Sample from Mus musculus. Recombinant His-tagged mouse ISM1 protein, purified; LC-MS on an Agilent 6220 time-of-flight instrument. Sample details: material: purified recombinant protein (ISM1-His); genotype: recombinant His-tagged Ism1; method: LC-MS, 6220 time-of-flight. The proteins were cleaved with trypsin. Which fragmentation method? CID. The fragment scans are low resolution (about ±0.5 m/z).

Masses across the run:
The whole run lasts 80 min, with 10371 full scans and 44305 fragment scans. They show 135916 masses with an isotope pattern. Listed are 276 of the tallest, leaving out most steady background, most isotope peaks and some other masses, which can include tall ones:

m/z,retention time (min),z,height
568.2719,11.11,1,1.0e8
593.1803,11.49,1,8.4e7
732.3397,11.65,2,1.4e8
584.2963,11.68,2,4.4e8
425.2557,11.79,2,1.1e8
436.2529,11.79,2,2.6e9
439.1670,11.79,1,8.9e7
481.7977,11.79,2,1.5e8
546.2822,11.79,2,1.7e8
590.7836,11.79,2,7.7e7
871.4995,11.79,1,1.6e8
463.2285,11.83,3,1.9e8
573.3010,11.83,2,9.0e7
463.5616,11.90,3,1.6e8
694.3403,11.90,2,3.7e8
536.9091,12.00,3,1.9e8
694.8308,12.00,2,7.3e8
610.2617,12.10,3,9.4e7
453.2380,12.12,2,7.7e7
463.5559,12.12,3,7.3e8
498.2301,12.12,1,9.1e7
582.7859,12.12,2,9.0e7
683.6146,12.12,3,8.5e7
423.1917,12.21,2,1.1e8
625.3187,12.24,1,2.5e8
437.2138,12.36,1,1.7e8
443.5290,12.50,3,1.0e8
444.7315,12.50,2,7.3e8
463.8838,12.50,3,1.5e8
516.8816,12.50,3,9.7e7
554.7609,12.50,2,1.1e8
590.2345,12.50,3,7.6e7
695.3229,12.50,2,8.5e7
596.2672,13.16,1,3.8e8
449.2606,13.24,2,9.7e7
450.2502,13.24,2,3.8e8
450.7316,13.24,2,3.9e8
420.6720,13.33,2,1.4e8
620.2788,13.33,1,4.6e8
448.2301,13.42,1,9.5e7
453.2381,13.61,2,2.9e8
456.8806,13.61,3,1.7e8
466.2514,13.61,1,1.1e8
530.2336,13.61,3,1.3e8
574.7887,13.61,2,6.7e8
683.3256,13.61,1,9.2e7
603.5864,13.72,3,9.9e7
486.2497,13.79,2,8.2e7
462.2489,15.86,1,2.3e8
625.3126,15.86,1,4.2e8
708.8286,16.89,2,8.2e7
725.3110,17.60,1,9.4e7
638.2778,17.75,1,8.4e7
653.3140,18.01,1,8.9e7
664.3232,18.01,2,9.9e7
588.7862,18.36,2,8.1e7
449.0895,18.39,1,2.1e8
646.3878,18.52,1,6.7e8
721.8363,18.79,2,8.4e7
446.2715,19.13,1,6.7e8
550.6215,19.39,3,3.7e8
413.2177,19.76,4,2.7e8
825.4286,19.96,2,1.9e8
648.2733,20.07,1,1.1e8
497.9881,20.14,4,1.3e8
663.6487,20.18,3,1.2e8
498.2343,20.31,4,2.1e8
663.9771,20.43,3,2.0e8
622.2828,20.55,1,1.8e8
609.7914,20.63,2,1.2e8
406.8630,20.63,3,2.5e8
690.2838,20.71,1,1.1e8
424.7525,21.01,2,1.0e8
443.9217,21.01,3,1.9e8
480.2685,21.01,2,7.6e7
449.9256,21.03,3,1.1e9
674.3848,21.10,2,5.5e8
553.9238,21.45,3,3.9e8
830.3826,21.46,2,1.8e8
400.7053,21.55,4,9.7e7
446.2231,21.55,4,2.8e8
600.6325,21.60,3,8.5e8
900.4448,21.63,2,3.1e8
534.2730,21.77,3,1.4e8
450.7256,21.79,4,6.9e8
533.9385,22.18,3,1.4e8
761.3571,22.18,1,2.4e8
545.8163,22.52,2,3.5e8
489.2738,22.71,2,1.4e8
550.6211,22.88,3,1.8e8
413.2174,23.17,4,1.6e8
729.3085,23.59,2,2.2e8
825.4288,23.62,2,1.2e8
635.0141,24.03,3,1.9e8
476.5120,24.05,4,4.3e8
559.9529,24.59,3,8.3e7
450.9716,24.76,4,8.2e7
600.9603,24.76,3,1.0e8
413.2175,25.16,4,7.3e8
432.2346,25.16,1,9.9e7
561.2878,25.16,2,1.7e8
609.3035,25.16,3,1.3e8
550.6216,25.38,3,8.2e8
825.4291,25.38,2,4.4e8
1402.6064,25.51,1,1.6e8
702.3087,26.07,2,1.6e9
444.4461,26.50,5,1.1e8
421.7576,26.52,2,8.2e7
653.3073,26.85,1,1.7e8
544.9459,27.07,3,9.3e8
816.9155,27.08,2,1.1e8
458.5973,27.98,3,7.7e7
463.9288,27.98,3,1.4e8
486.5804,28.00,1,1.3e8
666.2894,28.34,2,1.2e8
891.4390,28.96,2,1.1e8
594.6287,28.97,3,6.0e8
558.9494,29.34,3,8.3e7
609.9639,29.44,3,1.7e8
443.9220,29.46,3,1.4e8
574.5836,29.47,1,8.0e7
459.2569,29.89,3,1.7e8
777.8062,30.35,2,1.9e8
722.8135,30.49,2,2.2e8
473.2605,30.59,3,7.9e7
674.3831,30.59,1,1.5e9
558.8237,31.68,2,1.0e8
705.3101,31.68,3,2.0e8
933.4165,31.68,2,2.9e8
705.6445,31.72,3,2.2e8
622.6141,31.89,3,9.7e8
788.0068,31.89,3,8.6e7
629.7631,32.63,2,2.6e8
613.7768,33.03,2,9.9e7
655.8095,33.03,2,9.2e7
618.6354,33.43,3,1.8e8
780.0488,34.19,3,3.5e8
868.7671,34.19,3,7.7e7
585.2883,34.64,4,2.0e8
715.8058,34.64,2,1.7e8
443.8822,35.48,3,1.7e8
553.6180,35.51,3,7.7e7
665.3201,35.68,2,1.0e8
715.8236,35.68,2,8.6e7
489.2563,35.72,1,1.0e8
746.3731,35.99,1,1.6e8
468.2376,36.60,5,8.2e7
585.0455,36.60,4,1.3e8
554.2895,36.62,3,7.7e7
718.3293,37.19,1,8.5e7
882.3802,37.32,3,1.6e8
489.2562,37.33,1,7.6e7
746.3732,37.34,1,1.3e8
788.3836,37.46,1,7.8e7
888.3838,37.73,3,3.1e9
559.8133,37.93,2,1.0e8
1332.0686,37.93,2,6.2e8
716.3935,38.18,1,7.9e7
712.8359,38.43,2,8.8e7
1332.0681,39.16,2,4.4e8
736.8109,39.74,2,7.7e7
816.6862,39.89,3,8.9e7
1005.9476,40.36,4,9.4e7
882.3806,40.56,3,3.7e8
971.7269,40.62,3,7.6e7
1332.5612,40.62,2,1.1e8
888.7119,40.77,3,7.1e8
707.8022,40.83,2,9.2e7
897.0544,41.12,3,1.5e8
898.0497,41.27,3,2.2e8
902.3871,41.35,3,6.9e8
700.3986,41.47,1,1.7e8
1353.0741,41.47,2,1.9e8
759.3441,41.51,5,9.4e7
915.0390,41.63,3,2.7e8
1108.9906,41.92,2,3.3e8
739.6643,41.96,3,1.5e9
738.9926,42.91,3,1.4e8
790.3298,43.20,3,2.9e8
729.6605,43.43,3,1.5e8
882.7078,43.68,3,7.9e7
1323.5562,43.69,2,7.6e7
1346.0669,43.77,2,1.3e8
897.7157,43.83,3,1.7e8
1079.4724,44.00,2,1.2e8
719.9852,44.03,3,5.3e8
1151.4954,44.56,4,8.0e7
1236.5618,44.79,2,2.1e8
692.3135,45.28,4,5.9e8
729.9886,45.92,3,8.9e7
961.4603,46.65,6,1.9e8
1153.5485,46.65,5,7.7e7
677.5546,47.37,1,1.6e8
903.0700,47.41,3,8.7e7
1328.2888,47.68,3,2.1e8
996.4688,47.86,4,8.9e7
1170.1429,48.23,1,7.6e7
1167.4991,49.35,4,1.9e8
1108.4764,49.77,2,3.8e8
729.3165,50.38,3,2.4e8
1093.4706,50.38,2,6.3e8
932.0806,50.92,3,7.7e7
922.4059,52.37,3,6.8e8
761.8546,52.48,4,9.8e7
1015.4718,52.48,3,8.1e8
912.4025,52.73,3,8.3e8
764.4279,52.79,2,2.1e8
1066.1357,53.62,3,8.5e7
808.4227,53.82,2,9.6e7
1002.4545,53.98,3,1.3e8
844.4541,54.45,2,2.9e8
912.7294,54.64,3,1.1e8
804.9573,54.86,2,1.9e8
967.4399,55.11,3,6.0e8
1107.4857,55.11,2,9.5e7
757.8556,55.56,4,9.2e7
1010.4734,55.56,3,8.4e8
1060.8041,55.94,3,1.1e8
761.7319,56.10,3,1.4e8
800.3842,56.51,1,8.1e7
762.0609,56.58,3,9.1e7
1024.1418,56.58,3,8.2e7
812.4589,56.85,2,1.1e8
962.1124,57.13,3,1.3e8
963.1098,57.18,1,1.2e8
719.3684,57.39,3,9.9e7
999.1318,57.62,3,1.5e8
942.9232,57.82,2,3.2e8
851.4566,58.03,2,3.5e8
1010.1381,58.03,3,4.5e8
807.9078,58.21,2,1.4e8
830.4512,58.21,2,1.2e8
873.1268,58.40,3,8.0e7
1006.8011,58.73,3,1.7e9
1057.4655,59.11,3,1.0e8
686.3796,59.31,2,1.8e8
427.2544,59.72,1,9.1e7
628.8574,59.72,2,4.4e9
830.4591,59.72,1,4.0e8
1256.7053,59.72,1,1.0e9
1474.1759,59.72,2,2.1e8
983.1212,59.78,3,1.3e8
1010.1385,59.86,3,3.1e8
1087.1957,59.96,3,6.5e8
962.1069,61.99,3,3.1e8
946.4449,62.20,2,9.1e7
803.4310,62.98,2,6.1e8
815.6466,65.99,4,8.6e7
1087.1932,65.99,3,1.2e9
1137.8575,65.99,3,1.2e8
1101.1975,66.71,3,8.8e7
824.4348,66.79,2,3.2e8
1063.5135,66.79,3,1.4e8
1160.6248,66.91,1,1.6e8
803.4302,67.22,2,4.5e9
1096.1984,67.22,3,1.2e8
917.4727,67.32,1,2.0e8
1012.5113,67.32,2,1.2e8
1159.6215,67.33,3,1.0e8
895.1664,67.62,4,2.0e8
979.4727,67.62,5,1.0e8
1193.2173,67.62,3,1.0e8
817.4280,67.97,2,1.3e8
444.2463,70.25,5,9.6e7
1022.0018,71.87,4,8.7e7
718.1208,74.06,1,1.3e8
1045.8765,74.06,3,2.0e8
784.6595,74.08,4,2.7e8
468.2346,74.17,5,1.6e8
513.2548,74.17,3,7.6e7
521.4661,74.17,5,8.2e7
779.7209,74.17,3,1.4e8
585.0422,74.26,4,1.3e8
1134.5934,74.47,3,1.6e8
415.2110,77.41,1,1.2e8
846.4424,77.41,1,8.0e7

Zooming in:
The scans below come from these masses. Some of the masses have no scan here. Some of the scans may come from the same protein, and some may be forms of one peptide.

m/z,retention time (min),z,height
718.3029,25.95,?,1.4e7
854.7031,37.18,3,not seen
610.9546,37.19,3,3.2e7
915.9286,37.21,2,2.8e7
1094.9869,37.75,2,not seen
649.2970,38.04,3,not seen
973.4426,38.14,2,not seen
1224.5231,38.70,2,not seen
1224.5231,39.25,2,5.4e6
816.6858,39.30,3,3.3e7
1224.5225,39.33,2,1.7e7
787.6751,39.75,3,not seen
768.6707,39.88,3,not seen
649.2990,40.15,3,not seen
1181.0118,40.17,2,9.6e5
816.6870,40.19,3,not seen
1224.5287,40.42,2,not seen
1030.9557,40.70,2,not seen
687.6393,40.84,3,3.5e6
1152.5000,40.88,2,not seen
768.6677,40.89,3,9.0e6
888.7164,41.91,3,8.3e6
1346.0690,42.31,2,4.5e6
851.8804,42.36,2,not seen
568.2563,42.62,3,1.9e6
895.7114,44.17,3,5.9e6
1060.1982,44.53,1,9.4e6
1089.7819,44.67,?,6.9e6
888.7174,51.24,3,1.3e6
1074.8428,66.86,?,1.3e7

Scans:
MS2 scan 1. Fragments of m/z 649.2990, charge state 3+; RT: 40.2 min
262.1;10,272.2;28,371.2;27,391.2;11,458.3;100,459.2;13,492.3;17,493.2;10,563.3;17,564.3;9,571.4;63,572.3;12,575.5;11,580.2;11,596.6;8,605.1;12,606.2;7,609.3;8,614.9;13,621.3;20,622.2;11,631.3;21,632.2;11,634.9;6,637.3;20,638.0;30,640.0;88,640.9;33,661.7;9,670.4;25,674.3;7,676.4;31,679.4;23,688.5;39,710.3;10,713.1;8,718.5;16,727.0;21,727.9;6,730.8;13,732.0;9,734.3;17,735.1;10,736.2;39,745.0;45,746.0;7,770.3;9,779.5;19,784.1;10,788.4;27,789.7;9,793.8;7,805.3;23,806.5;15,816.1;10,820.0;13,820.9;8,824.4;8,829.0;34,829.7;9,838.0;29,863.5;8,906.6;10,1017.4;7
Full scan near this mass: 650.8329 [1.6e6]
ID: DKYDSTSDDSNFLSVPR, probability 99%
Fragment matches:
272.2: y(2)
371.2: y(3)
458.3: y(4)
571.4: y(5)
718.5: y(6)
575.5: y(10)^2+
713.1: y(13)^2+
770.3: y(14)^2+
609.3: b(5)
710.3: b(6)
614.9: b(11)^2+
688.5: b(12)^2+
745.0: b(13)^2+
788.4: b(14)^2+
838.0: b(15)^2+
1017.4: y(9)-17
679.4: b(12)-18^2+
829.0: b(15)-18^2+
459.2: y(4) isotope
572.3: y(5) isotope

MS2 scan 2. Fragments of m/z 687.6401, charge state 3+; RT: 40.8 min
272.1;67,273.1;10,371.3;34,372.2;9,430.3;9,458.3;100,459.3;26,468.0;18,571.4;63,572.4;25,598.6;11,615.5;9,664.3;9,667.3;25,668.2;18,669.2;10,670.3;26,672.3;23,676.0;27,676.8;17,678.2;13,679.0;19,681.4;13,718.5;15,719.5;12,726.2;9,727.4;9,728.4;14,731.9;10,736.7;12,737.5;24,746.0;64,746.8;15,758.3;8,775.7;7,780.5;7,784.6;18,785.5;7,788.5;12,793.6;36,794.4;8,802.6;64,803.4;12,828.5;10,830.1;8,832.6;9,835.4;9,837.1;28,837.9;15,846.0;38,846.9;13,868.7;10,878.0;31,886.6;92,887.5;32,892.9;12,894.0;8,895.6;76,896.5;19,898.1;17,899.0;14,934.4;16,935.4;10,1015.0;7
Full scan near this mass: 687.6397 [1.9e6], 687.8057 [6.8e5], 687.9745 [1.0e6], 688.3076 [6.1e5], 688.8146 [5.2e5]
Compared with scan 1, this peptide measures about 115.02 Da heavier. The peaks in common include scan 1's y(2), y(3), y(4), y(5) and y(6). Moved by the same mass, divided by the ion's charge: scan 1's b(11)^2+ to 672.3 (b(12)^2+ here), b(12)^2+ to 746.0 (b(13)^2+ here), b(13)^2+ to 802.6 (b(14)^2+ here), b(14)^2+ to 846.0 (b(15)^2+ here), b(15)^2+ to 895.6 (b(16)^2+ here).
ID: DDKYDSTSDDSNFLSVPR, probability 90%
Fragment matches:
272.1: y(2)
371.3: y(3)
458.3: y(4)
571.4: y(5)
718.5: y(6)
832.6: y(7)
615.5: b(11)^2+
672.3: b(12)^2+
746.0: b(13)^2+
802.6: b(14)^2+
846.0: b(15)^2+
895.6: b(16)^2+
793.6: b(14)-18^2+
886.6: b(16)-18^2+
372.2: y(3) isotope
459.3: y(4) isotope
572.4: y(5) isotope

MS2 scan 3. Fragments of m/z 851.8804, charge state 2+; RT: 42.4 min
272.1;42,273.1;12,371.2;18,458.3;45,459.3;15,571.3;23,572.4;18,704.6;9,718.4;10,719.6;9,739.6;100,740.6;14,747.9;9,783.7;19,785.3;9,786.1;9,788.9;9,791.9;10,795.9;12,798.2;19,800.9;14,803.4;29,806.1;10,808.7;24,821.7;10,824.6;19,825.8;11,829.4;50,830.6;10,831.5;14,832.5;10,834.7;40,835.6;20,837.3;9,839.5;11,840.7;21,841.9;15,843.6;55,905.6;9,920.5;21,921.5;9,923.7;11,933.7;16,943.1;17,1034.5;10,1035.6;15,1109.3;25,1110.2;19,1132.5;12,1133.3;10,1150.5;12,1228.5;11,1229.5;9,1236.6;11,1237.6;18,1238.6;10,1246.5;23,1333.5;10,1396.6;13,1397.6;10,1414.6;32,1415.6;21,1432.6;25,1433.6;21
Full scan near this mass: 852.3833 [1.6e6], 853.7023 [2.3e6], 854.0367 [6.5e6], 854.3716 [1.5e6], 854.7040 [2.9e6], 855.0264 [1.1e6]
Compared with scan 1, this peptide measures about 243.13 Da lighter. Recurring here: that scan's y(2), y(3), y(4), y(5) and y(6).
ID: YDSTSDDSNFLSVPR, probability 99%
Fragment matches:
272.1: y(2)
371.2: y(3)
458.3: y(4)
571.3: y(5)
718.4: y(6)
1034.5: y(9)
1236.6: y(11)
1132.5: b(10)
1228.5: b(11)-17
1414.6: b(13)-17
459.3: y(4) isotope
1133.3: b(10) isotope
1229.5: b(11)-17 isotope
1415.6: b(13)-17 isotope

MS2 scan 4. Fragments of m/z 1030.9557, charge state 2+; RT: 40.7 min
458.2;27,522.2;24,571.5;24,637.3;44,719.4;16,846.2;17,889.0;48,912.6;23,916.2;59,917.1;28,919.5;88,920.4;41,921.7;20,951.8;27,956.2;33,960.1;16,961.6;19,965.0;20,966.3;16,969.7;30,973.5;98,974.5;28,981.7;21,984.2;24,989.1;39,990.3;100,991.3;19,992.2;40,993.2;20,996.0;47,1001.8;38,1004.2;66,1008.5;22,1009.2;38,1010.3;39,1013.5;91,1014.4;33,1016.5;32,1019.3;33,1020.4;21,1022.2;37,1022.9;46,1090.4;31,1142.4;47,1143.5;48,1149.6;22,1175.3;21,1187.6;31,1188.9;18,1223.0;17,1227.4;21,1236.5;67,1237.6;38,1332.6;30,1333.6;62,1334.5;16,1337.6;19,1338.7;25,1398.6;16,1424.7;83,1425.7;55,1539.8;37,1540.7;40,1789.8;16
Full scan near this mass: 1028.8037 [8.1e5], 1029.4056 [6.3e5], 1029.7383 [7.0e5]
The same neutral mass as scan 2, in a different charge state and at about the same time. The peaks in common include scan 2's b(15)^2+, y(4) and y(5).
ID: DDKYDSTSDDSNFLSVPR, probability 99%
Fragment matches:
458.2: y(4)
571.5: y(5)
919.5: y(8)
1149.6: y(10)
1236.5: y(11)
1337.6: y(12)
1424.7: y(13)
1539.8: y(14)
916.2: y(16)^2+
973.5: y(17)^2+
522.2: b(4)
637.3: b(5)
1142.4: b(10)
846.2: b(15)^2+
1789.8: b(16)
1022.2: parent-18^2+
1022.9: parent-17^2+
920.4: y(8) isotope
1237.6: y(11) isotope
1425.7: y(13) isotope
1540.7: y(14) isotope

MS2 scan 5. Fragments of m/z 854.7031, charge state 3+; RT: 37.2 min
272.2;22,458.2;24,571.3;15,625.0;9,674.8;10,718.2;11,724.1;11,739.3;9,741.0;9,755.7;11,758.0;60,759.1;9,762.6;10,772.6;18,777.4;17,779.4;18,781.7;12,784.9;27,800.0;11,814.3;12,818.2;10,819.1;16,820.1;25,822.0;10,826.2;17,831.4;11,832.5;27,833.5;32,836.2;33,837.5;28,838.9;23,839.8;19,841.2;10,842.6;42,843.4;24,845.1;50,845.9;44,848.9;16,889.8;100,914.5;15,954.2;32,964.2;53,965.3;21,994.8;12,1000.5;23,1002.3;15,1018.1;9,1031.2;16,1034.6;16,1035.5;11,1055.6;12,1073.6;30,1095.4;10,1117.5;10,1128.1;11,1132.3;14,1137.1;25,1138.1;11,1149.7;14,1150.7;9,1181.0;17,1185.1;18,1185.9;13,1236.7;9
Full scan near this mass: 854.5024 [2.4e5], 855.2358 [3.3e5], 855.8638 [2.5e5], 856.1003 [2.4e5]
Against scan 2, the neutral mass is about 501.19 Da heavier. Shared peaks include that scan's y(2), y(4), y(5), y(6) and y(7).
ID: NSGDQDDKYDSTSDDSNFLSVPR, probability 99%
Fragment matches:
272.2: y(2)
458.2: y(4)
571.3: y(5)
718.2: y(6)
832.5: y(7)
1034.6: y(9)
1149.7: y(10)
1236.7: y(11)
1031.2: y(18)^2+
1095.4: y(19)^2+
1181.0: y(21)^2+
1137.1: b(21)-18^2+
848.9: parent-18^3+
1035.5: y(9) isotope
1150.7: y(10) isotope

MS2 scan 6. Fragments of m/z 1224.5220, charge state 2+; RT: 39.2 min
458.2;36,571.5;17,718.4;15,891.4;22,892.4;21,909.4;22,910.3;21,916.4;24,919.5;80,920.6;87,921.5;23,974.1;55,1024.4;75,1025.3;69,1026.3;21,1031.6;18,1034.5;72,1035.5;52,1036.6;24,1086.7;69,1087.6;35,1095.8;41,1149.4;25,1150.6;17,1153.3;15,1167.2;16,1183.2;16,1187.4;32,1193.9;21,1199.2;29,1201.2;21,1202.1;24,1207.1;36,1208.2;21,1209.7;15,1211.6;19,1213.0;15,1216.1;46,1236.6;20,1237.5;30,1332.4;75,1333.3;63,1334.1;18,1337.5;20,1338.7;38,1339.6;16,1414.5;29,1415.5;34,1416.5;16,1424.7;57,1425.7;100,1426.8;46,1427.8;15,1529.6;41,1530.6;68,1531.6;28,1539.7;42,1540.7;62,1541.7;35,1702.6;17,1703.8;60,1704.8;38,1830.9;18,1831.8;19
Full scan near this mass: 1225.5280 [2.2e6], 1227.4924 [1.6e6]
Compared with scan 5, this peptide measures about 114.06 Da lighter. Recurring here: that scan's y(4), y(5), y(6), y(9) and y(11).
ID: SGDQDDKYDSTSDDSNFLSVPR, probability 99%
Fragment matches:
458.2: y(4)
571.5: y(5)
718.4: y(6)
919.5: y(8)
1034.5: y(9)
1236.6: y(11)
1424.7: y(13)
1539.7: y(14)
1830.9: y(16)
909.4: b(8)
1024.4: b(9)
1414.5: b(13)
1529.6: b(14)
891.4: b(8)-18
1702.6: y(15) or a(16)
1035.5: y(9) isotope
1831.8: y(16) isotope

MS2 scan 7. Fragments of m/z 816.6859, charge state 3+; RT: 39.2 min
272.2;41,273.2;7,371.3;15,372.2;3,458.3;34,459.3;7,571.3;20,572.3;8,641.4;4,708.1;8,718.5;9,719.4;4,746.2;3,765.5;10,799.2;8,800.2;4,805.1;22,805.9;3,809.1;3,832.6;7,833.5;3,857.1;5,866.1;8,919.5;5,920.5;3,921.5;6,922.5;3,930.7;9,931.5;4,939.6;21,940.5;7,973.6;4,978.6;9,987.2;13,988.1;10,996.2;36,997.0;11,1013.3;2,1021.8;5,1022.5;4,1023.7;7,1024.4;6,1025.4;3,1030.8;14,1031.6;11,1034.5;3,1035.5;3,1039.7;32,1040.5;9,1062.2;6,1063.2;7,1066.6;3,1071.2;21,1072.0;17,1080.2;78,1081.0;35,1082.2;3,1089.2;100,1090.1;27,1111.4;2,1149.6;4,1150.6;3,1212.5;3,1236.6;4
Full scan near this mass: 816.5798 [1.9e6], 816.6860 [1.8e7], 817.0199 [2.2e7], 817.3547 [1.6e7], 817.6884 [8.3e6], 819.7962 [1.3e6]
Same neutral mass as scan 6, at another charge and at about the same time. Shared peaks include scan 6's y(4), y(5), y(6), y(8), y(9) and y(11).
ID: SGDQDDKYDSTSDDSNFLSVPR, probability 99%
Fragment matches:
272.2: y(2)
371.3: y(3)
458.3: y(4)
571.3: y(5)
718.5: y(6)
832.6: y(7)
919.5: y(8)
1034.5: y(9)
1149.6: y(10)
1236.6: y(11)
973.6: y(17)^2+
746.2: b(7)
1111.4: b(10)
1212.5: b(11)
765.5: b(14)^2+
939.6: b(17)^2+
996.2: b(18)^2+
1039.7: b(19)^2+
1089.2: b(20)^2+
1080.2: b(20)-18^2+
372.2: y(3) isotope
459.3: y(4) isotope
572.3: y(5) isotope
719.4: y(6) isotope
833.5: y(7) isotope
920.5: y(8) isotope
1035.5: y(9) isotope
1150.6: y(10) isotope

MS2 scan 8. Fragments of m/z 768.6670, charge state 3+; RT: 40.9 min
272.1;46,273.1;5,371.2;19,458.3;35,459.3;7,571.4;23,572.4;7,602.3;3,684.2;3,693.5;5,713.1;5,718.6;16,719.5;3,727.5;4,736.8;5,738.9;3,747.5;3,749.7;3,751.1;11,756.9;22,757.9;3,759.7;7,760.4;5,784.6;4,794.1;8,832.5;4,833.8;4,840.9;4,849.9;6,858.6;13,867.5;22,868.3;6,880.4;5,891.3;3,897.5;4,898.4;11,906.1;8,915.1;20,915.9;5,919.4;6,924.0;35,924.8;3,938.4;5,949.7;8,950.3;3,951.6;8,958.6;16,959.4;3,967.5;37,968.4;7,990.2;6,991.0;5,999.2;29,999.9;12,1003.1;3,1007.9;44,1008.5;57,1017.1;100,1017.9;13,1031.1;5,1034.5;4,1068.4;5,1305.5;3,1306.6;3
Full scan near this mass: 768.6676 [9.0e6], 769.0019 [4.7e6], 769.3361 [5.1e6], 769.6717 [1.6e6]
Against scan 6, the neutral mass is about 144.05 Da lighter. The peaks in common include that scan's y(4), y(5), y(6), y(8) and y(9). Shifted by that mass: scan 6's b(9) to 880.4 (b(7) here).
ID: DQDDKYDSTSDDSNFLSVPR, probability 99%
Fragment matches:
272.1: y(2)
371.2: y(3)
458.3: y(4)
571.4: y(5)
718.6: y(6)
832.5: y(7)
919.4: y(8)
1034.5: y(9)
713.1: y(13)^2+
1031.1: y(18)^2+
602.3: b(5)
880.4: b(7)
1068.4: b(9)
736.8: b(13)^2+
867.5: b(15)^2+
924.0: b(16)^2+
967.5: b(17)^2+
1017.1: b(18)^2+
950.3: b(8)-17
915.1: b(16)-18^2+
958.6: b(17)-18^2+
1007.9: b(18)-18^2+
858.6: b(15)-18^2+ or b(15)-17^2+
459.3: y(4) isotope
572.4: y(5) isotope
719.5: y(6) isotope

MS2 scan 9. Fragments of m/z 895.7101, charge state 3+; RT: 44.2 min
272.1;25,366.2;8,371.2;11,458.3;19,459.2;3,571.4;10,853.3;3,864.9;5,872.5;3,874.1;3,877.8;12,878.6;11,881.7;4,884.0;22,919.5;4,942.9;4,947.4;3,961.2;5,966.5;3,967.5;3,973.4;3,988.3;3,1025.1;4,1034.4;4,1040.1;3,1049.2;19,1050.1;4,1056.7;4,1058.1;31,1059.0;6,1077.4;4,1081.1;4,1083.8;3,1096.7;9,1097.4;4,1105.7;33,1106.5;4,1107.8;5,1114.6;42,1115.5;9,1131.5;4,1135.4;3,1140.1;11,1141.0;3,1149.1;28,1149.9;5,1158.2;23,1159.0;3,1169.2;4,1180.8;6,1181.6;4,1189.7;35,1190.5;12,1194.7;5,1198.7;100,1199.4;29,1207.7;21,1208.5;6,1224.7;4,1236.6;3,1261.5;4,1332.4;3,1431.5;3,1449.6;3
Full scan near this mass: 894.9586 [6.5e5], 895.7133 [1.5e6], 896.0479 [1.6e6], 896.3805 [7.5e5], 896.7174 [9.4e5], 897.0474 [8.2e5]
ID: no confident match

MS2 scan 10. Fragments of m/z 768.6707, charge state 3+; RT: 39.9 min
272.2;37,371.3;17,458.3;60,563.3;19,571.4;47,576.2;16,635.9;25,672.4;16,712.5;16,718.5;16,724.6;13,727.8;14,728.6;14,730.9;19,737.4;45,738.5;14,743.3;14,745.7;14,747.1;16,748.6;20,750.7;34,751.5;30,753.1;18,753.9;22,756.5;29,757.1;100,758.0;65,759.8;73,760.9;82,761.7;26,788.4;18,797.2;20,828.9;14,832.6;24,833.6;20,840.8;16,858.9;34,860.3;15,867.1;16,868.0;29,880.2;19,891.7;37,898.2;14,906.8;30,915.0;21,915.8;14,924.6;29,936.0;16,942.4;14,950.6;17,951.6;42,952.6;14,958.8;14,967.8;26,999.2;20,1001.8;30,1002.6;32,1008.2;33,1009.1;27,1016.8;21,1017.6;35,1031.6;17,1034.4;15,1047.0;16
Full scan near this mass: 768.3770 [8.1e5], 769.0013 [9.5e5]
The same precursor as scan 8. Shared peaks include scan 8's b(7), y(2), y(3), y(4), y(5), y(6), y(7) and y(9).
ID: DQDDKYDSTSDDSNFLSVPR, probability 99%
Fragment matches:
272.2: y(2)
371.3: y(3)
458.3: y(4)
571.4: y(5)
718.5: y(6)
832.6: y(7)
1034.4: y(9)
880.2: b(7)
635.9: b(11)^2+
915.0: b(16)-18^2+
1008.2: b(18)-18^2+

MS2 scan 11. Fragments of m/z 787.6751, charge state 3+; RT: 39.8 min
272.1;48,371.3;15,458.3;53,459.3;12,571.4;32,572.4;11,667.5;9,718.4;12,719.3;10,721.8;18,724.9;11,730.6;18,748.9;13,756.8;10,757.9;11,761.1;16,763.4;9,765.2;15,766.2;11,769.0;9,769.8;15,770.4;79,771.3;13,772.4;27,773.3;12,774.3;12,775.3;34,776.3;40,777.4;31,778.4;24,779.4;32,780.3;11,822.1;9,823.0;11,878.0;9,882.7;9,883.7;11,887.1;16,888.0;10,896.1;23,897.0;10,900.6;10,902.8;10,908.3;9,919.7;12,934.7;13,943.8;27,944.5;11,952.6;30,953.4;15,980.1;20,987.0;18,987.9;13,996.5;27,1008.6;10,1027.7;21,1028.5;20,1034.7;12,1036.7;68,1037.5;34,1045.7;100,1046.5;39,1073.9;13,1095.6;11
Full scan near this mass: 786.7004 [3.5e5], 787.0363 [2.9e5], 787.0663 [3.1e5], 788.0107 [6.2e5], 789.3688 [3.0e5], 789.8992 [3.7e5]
Against scan 10, the neutral mass is about 57.01 Da heavier. Recurring here: that scan's y(2), y(3), y(4), y(5), y(6) and y(9).
ID: GDQDDKYDSTSDDSNFLSVPR, probability 90%
Fragment matches:
272.1: y(2)
371.3: y(3)
458.3: y(4)
571.4: y(5)
718.4: y(6)
1034.7: y(9)
770.4: y(14)^2+
730.6: y(19)^3+
721.8: b(13)^2+
765.2: b(14)^2+
896.1: b(16)^2+
952.6: b(17)^2+
1045.7: b(19)^2+
459.3: y(4) isotope
572.4: y(5) isotope

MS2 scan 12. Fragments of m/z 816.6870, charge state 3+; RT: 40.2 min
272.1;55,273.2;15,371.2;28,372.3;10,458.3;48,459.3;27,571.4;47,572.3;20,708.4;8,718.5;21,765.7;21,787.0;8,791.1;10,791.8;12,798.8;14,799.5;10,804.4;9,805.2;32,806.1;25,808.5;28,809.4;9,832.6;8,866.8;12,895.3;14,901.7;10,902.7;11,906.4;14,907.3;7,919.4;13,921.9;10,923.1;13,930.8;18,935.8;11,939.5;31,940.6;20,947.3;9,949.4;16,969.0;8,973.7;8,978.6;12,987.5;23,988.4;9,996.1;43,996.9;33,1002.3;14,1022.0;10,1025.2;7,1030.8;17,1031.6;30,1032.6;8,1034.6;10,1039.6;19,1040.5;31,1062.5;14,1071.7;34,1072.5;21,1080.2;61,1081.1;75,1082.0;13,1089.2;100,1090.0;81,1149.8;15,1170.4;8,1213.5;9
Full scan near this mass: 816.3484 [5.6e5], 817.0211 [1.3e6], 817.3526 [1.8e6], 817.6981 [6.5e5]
Same precursor as scan 7. Recurring here: that scan's y(2), y(4), y(5), y(6), y(7), y(8), y(9) and y(17)^2+.
ID: SGDQDDKYDSTSDDSNFLSVPR, probability 99%
Fragment matches:
272.1: y(2)
458.3: y(4)
571.4: y(5)
718.5: y(6)
832.6: y(7)
919.4: y(8)
1034.6: y(9)
973.7: y(17)^2+
939.5: b(17)^2+
996.1: b(18)^2+
1039.6: b(19)^2+
1089.2: b(20)^2+
371.2: y(3) or b(4)-17
572.3: y(5) isotope

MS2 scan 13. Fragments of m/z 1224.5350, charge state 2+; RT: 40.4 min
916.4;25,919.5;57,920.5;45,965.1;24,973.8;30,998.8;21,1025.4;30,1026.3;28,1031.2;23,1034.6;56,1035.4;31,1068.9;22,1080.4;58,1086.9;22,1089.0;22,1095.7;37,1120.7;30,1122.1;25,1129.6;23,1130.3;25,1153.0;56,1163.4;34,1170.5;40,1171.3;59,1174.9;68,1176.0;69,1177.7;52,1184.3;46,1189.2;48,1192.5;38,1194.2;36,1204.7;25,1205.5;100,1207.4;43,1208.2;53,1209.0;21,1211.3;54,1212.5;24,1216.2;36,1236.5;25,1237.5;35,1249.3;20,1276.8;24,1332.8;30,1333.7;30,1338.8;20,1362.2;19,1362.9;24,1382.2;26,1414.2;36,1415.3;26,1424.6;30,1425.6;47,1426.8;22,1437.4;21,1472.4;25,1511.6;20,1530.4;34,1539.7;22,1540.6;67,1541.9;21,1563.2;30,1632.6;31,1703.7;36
The same neutral mass as scan 12, in a different charge state and at about the same time. Recurring here: that scan's y(8), y(9) and y(17)^2+.
ID: SGDQDDKYDSTSDDSNFLSVPR, probability 80%
Fragment matches:
919.5: y(8)
1034.6: y(9)
1236.5: y(11)
1424.6: y(13)
1539.7: y(14)
973.8: y(17)^2+
1031.2: y(18)^2+
1511.6: b(14)-18
1035.4: y(9) isotope

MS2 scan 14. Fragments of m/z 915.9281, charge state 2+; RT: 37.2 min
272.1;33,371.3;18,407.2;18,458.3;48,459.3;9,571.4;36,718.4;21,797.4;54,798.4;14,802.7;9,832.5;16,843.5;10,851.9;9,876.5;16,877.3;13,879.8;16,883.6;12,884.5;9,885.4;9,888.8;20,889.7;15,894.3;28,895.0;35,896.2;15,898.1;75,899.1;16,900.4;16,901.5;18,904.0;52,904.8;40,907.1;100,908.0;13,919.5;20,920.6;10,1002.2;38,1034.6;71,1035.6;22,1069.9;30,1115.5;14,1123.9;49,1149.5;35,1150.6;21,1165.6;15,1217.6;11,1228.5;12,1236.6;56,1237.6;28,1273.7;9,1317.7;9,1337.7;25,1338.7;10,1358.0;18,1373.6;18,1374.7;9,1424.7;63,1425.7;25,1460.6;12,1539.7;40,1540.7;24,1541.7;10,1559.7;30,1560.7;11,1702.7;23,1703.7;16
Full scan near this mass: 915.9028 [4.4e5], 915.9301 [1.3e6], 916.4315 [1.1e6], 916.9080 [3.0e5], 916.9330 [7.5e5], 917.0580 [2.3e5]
Against scan 1, this peptide measures about 115.03 Da lighter. The peaks in common include scan 1's y(2), y(3), y(4), y(5) and y(6).
ID: KYDSTSDDSNFLSVPR, probability 99%
Fragment matches:
272.1: y(2)
371.3: y(3)
458.3: y(4)
571.4: y(5)
718.4: y(6)
832.5: y(7)
919.5: y(8)
1034.6: y(9)
1149.5: y(10)
1236.6: y(11)
1337.7: y(12)
1424.7: y(13)
1539.7: y(14)
1702.7: y(15)
851.9: y(15)^2+
407.2: b(3)
797.4: b(7)
1373.6: b(12)
1460.6: b(13)
1559.7: b(14)
901.5: y(8)-18
907.1: parent-18^2+
459.3: y(4) isotope
798.4: b(7) isotope
920.6: y(8) isotope
1035.6: y(9) isotope
1150.6: y(10) isotope
1237.6: y(11) isotope
1338.7: y(12) isotope
1374.7: b(12) isotope
1425.7: y(13) isotope
1540.7: y(14) isotope
1560.7: b(14) isotope
1703.7: y(15) isotope

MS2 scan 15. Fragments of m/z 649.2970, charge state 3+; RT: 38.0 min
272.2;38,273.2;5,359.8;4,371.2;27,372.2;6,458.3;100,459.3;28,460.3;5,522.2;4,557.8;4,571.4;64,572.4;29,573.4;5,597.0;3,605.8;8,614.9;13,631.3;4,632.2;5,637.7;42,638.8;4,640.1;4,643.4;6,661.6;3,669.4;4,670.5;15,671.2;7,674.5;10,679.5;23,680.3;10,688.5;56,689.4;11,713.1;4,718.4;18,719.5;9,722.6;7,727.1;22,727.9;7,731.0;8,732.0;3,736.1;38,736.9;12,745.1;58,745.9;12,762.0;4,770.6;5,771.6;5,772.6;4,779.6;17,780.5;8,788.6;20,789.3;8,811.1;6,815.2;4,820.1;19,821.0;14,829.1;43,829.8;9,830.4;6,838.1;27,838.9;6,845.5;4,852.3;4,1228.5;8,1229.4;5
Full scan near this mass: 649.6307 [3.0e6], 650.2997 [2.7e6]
Same precursor as scan 1, but 2 min earlier. The peaks in common include scan 1's b(15)^2+, y(2), y(3), y(4), y(5), y(6), y(13)^2+ and y(14)^2+.
ID: DKYDSTSDDSNFLSVPR, probability 99%
Fragment matches:
272.2: y(2)
371.2: y(3)
458.3: y(4)
571.4: y(5)
718.4: y(6)
359.8: y(6)^2+
669.4: y(12)^2+
713.1: y(13)^2+
770.6: y(14)^2+
522.2: b(4)
557.8: b(10)^2+
1228.5: b(11)
614.9: b(11)^2+
688.5: b(12)^2+
745.1: b(13)^2+
788.6: b(14)^2+
838.1: b(15)^2+
605.8: b(11)-18^2+
679.5: b(12)-18^2+
736.1: b(13)-18^2+
829.1: b(15)-18^2+
372.2: y(3) isotope
459.3: y(4) isotope
572.4: y(5) isotope
719.5: y(6) isotope
1229.4: b(11) isotope

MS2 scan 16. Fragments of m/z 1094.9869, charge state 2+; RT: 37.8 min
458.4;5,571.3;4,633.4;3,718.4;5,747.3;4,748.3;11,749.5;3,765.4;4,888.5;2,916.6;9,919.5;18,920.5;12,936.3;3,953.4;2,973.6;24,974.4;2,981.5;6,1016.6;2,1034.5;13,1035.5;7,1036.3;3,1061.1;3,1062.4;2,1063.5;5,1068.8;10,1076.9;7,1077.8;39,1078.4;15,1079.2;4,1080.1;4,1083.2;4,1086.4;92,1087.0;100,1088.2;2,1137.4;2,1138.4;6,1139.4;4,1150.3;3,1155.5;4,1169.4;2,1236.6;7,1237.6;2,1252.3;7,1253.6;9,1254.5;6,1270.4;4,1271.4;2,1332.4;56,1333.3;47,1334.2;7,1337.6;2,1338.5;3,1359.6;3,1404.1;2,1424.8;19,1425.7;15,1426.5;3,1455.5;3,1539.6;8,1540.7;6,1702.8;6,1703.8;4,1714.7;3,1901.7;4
Against scan 8, the neutral mass is about 115.02 Da lighter. Shared peaks include that scan's y(4), y(5), y(6), y(8) and y(9). Moved by the same mass, divided by the ion's charge: that scan's b(7) to 765.4 (b(6) here), b(9) to 953.4 (b(8) here), y(18)^2+ to 973.6 (y(17)^2+ here).
ID: QDDKYDSTSDDSNFLSVPR, probability 99%
Fragment matches:
458.4: y(4)
571.3: y(5)
718.4: y(6)
919.5: y(8)
1034.5: y(9)
1236.6: y(11)
1337.6: y(12)
1424.8: y(13)
1539.6: y(14)
1702.8: y(15)
973.6: y(17)^2+
765.4: b(6)
953.4: b(8)
1155.5: b(10)
1270.4: b(11)
1016.6: y(9)-18
747.3: b(6)-18
748.3: b(6)-17
936.3: b(8)-17
1137.4: b(10)-18
1138.4: b(10)-17
1253.6: b(11)-17
1714.7: b(15)-17
1086.4: parent-18^2+
920.5: y(8) isotope
1035.5: y(9) isotope
1139.4: b(10)-17 isotope
1237.6: y(11) isotope
1254.5: b(11)-17 isotope
1271.4: b(11) isotope
1425.7: y(13) isotope
1540.7: y(14) isotope
1703.8: y(15) isotope

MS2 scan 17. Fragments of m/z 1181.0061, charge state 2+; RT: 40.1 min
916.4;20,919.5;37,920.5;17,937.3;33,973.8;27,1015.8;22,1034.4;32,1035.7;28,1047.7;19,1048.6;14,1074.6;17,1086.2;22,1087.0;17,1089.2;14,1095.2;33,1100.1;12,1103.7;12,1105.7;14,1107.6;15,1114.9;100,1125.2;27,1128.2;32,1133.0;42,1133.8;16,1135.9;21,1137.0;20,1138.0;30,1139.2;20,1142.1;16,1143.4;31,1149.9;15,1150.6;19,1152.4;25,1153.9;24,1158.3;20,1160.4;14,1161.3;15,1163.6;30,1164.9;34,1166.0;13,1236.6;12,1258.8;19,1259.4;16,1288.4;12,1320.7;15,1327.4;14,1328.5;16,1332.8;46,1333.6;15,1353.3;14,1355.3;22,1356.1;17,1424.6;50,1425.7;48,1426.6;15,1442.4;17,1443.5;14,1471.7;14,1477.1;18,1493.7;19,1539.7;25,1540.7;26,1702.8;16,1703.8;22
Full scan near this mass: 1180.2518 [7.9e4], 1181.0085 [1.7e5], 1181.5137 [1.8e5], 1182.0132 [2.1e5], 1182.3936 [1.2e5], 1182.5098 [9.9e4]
Compared with scan 8, the neutral mass is about 57.02 Da heavier. Shared peaks include that scan's y(8) and y(9). Shifted by that mass: that scan's b(7) to 937.3 (b(8) here).
ID: GDQDDKYDSTSDDSNFLSVPR, probability 99%
Fragment matches:
919.5: y(8)
1034.4: y(9)
1236.6: y(11)
1424.6: y(13)
1539.7: y(14)
1702.8: y(15)
1095.2: y(19)^2+
1152.4: y(20)^2+
937.3: b(8)
1327.4: b(12)
1442.4: b(13)
920.5: y(8) isotope
1425.7: y(13) isotope
1443.5: b(13) isotope
1540.7: y(14) isotope

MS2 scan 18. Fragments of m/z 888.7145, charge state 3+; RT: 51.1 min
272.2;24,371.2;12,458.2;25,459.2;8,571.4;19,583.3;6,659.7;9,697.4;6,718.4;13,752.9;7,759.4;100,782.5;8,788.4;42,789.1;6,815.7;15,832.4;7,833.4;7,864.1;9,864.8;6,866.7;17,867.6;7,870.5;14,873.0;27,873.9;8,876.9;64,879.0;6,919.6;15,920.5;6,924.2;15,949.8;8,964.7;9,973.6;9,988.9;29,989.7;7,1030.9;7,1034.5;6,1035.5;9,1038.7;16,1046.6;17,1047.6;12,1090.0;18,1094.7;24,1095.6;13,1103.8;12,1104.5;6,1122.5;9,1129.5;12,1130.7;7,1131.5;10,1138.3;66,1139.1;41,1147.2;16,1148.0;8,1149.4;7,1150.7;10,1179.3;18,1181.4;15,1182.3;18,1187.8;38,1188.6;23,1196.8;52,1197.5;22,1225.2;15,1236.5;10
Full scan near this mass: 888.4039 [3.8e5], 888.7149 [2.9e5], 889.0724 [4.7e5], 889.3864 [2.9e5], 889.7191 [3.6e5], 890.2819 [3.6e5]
ID: TNSGDQDDKYDSTSDDSNFLSVPR isolated at M+1, probability 40%; or TNSGDQ(+0.98)DDKYDSTSDDSNFLSVPR, probability 30%; or TN(+0.98)SGDQDDKYDSTSDDSNFLSVPR, probability 15%
Fragment matches, taking the likeliest candidate:
272.2: y(2)
371.2: y(3)
458.2: y(4)
571.4: y(5)
832.4: y(7)
919.6: y(8)
1034.5: y(9)
1149.4: y(10)
1236.5: y(11)
1030.9: y(18)^2+
1181.4: y(21)^2+
833.4: b(8)
815.7: b(15)^2+
873.0: b(16)^2+
1103.8: b(20)^2+
1147.2: b(21)^2+
1196.8: b(22)^2+
1131.5: y(10)-18
864.1: b(16)-18^2+
718.4: y(6) or b(7)
973.6: y(17)^2+ or b(18)^2+
1138.3: b(21)-18^2+ or b(21)-17^2+
1187.8: b(22)-18^2+ or b(22)-17^2+
459.2: y(4) isotope
920.5: y(8) isotope

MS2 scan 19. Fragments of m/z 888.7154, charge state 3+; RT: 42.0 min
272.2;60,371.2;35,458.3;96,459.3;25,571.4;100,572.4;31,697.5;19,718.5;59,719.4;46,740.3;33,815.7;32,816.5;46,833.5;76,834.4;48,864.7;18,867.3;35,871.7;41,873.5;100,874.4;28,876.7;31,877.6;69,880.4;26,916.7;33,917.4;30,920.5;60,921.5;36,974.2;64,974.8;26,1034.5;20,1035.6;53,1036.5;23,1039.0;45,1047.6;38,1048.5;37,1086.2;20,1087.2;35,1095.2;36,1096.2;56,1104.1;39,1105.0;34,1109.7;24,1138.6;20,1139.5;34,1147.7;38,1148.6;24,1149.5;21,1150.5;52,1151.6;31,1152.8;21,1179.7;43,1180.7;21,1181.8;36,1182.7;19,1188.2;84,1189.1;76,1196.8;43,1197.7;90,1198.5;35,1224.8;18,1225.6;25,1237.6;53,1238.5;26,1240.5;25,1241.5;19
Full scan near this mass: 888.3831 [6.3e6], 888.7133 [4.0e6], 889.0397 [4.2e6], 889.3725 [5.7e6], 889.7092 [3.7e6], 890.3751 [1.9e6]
Against scan 5, this peptide measures about 102.04 Da heavier. Shared peaks include that scan's y(2), y(4), y(5) and y(6).
ID: TNSGDQDDKYDSTSDDSN(+0.98)FLSVPR, probability 70%; or TN(+0.98)SGDQDDKYDSTSDDSNFLSVPR, probability 10%
Fragment matches, taking the likeliest candidate:
272.2: y(2)
371.2: y(3)
458.3: y(4)
571.4: y(5)
718.5: y(6)
833.5: y(7)
920.5: y(8)
1035.6: y(9)
1150.5: y(10)
1237.6: y(11)
1181.8: y(21)^2+
1224.8: y(22)^2+
815.7: b(15)^2+
1047.6: b(19)^2+
1104.1: b(20)^2+
1147.7: b(21)^2+
1138.6: b(21)-18^2+
916.7: y(16)^2+ or b(17)^2+
974.2: y(17)^2+ or b(18)^2+
459.3: y(4) isotope
572.4: y(5) isotope
834.4: y(7) isotope
921.5: y(8) isotope
1036.5: y(9) isotope
1151.6: y(10) isotope
1238.5: y(11) isotope

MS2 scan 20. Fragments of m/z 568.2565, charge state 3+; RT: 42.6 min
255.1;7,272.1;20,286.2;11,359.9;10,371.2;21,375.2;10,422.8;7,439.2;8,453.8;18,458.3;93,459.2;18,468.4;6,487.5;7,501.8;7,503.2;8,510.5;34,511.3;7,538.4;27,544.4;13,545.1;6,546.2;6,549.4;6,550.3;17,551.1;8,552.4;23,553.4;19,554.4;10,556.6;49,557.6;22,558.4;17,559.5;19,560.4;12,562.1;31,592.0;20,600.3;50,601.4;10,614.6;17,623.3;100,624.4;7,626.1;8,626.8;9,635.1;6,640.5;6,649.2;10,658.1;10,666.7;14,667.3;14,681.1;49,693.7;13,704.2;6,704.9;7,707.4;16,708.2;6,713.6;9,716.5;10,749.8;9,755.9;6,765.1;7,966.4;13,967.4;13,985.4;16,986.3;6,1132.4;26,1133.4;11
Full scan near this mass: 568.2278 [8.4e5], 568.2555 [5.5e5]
Same neutral mass as scan 3, in a different charge state and at about the same time. The peaks in common include that scan's b(10), y(2), y(3) and y(4).
ID: YDSTSDDSNFLSVPR, probability 90%
Fragment matches:
272.1: y(2)
371.2: y(3)
458.3: y(4)
286.2: y(5)^2+
359.9: y(6)^2+
985.4: b(9)
1132.4: b(10)
623.3: b(11)^2+
666.7: b(12)^2+
716.5: b(13)^2+
765.1: b(14)^2+
255.1: y(2)-17
707.4: b(13)-18^2+
755.9: b(14)-18^2+
439.2: a(4)
562.1: parent-18^3+
459.2: y(4) isotope
986.3: b(9) isotope
1133.4: b(10) isotope

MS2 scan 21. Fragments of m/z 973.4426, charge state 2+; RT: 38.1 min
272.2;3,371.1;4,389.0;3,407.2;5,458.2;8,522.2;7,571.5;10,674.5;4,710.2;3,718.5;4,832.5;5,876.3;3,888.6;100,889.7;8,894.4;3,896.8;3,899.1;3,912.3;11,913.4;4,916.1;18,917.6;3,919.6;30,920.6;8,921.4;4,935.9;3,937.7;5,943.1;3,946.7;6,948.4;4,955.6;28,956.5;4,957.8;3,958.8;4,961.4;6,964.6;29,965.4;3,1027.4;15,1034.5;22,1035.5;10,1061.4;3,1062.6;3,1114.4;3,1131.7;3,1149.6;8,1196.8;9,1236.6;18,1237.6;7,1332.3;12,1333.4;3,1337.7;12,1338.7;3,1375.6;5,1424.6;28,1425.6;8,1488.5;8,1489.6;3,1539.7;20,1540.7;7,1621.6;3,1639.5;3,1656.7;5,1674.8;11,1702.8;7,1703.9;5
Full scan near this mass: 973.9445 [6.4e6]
Same neutral mass as scan 15, at another charge and at about the same time. Shared peaks include that scan's b(4), y(2), y(3), y(4), y(5) and y(6).
ID: DKYDSTSDDSNFLSVPR, probability 99%
Fragment matches:
272.2: y(2)
371.1: y(3)
458.2: y(4)
571.5: y(5)
718.5: y(6)
832.5: y(7)
919.6: y(8)
1034.5: y(9)
1149.6: y(10)
1236.6: y(11)
1337.7: y(12)
1424.6: y(13)
1539.7: y(14)
1702.8: y(15)
916.1: y(16)^2+
407.2: b(3)
522.2: b(4)
710.2: b(6)
912.3: b(8)
1027.4: b(9)
1114.4: b(10)
1375.6: b(12)
1488.5: b(13)
1674.8: b(15)
389.0: b(3)-18
894.4: b(8)-18
1656.7: b(15)-18
964.6: parent-18^2+
913.4: b(8) isotope
920.6: y(8) isotope
1035.5: y(9) isotope
1237.6: y(11) isotope
1338.7: y(12) isotope
1425.6: y(13) isotope
1489.6: b(13) isotope
1540.7: y(14) isotope
1703.9: y(15) isotope

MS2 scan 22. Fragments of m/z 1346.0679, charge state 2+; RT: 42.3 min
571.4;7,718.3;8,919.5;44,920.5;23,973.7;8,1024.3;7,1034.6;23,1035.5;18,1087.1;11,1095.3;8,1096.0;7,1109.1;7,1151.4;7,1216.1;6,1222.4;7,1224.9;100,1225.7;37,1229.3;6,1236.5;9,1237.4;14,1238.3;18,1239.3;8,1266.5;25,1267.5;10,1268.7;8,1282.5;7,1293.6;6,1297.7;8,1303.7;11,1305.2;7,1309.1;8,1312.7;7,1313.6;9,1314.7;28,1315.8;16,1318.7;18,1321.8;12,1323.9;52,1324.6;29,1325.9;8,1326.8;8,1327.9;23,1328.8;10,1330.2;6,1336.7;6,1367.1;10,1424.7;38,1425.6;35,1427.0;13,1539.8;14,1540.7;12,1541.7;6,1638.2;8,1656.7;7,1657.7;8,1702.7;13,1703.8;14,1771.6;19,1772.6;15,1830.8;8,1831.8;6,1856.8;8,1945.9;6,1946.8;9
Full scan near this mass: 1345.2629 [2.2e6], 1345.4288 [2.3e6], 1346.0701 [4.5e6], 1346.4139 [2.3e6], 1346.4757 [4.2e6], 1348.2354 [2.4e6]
Relative to scan 5, the neutral mass is about 129.03 Da heavier. Shared peaks include scan 5's y(5), y(9), y(11) and y(19)^2+.
ID: (+27.99)-TNSGDQDDKYDSTSDDSNFLSVPR, probability 60%
Fragment matches:
571.4: y(5)
919.5: y(8)
1034.6: y(9)
1236.5: y(11)
1424.7: y(13)
1539.8: y(14)
1702.7: y(15)
1830.8: y(16)
1945.9: y(17)
973.7: y(17)^2+
1095.3: y(19)^2+
1224.9: y(22)^2+
1267.5: b(11)
1657.7: b(15)
1336.7: b(12)-18
920.5: y(8) isotope
1035.5: y(9) isotope
1268.7: b(11) isotope
1425.6: y(13) isotope
1540.7: y(14) isotope
1703.8: y(15) isotope

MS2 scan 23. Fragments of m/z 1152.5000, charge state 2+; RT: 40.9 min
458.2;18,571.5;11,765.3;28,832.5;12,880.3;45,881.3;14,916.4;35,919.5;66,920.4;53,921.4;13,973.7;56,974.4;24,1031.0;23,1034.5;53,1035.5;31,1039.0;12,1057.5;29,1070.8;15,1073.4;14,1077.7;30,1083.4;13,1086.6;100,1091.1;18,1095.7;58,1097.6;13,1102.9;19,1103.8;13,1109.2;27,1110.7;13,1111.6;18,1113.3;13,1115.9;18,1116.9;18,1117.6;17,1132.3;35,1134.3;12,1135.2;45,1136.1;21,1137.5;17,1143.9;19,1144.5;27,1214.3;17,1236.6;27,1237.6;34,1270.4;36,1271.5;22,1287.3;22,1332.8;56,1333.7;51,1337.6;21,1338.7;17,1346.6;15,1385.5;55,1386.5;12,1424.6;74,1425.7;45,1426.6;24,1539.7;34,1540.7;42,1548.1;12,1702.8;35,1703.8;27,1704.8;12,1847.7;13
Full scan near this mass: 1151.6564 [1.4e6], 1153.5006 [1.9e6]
Same neutral mass as scan 10, in a different charge state. Recurring here: that scan's b(7), y(4), y(5), y(7) and y(9).
ID: DQDDKYDSTSDDSNFLSVPR, probability 99%
Fragment matches:
458.2: y(4)
571.5: y(5)
832.5: y(7)
919.5: y(8)
1034.5: y(9)
1236.6: y(11)
1337.6: y(12)
1424.6: y(13)
1539.7: y(14)
1702.8: y(15)
916.4: y(16)^2+
973.7: y(17)^2+
1031.0: y(18)^2+
765.3: b(6)
880.3: b(7)
1270.4: b(11)
1385.5: b(12)
1137.5: b(10)-18
1144.5: parent-17^2+
881.3: b(7) isotope
1035.5: y(9) isotope
1271.5: b(11) isotope
1338.7: y(12) isotope
1386.5: b(12) isotope
1425.7: y(13) isotope
1703.8: y(15) isotope

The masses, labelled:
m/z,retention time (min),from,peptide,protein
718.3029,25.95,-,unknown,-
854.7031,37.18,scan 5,NSGDQDDKYDSTSDDSNFLSVPR,Ism1
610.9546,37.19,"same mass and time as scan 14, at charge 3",KYDSTSDDSNFLSVPR,Ism1
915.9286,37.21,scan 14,KYDSTSDDSNFLSVPR,Ism1
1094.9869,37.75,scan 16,QDDKYDSTSDDSNFLSVPR,Ism1
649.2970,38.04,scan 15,DKYDSTSDDSNFLSVPR,Ism1
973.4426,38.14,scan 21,DKYDSTSDDSNFLSVPR,Ism1
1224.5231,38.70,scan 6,SGDQDDKYDSTSDDSNFLSVPR,Ism1
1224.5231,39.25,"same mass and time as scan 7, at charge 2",SGDQDDKYDSTSDDSNFLSVPR,Ism1
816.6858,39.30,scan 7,SGDQDDKYDSTSDDSNFLSVPR,Ism1
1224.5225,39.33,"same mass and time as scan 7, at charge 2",SGDQDDKYDSTSDDSNFLSVPR,Ism1
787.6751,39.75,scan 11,GDQDDKYDSTSDDSNFLSVPR,Ism1
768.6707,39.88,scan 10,DQDDKYDSTSDDSNFLSVPR,Ism1
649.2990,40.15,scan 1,DKYDSTSDDSNFLSVPR,Ism1
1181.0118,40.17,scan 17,GDQDDKYDSTSDDSNFLSVPR,Ism1
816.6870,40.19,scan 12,SGDQDDKYDSTSDDSNFLSVPR,Ism1
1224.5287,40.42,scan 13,SGDQDDKYDSTSDDSNFLSVPR (uncertain),"Ism1, if the peptide is right"
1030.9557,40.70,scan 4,DDKYDSTSDDSNFLSVPR,Ism1
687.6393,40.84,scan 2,DDKYDSTSDDSNFLSVPR,Ism1
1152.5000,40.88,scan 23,DQDDKYDSTSDDSNFLSVPR,Ism1
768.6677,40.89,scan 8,DQDDKYDSTSDDSNFLSVPR,Ism1
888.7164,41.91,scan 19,TNSGDQDDKYDSTSDDSN(+0.98)FLSVPR (uncertain),"Ism1, if the peptide is right"
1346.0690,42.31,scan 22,(+27.99)-TNSGDQDDKYDSTSDDSNFLSVPR (uncertain),"Ism1, if the peptide is right"
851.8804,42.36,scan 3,YDSTSDDSNFLSVPR,Ism1
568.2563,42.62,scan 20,YDSTSDDSNFLSVPR,Ism1
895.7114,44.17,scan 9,unknown,-
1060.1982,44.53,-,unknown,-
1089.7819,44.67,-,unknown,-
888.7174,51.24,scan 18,TNSGDQDDKYDSTSDDSNFLSVPR isolated at M+1 (only a guess),"Ism1, if the peptide is right"
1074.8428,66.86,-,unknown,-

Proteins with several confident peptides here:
- Scans 1, 2, 3, 4, 5, 6, 7, 8, 10, 11, 12, 14, 15, 16, 17, 20, 21 and 23: 9 peptides of Isthmin-1 (Ism1, A2ATD1). These scans cover residues 162-184 of its 454 residues. Scans 13, 18, 19 and 22 may belong here too.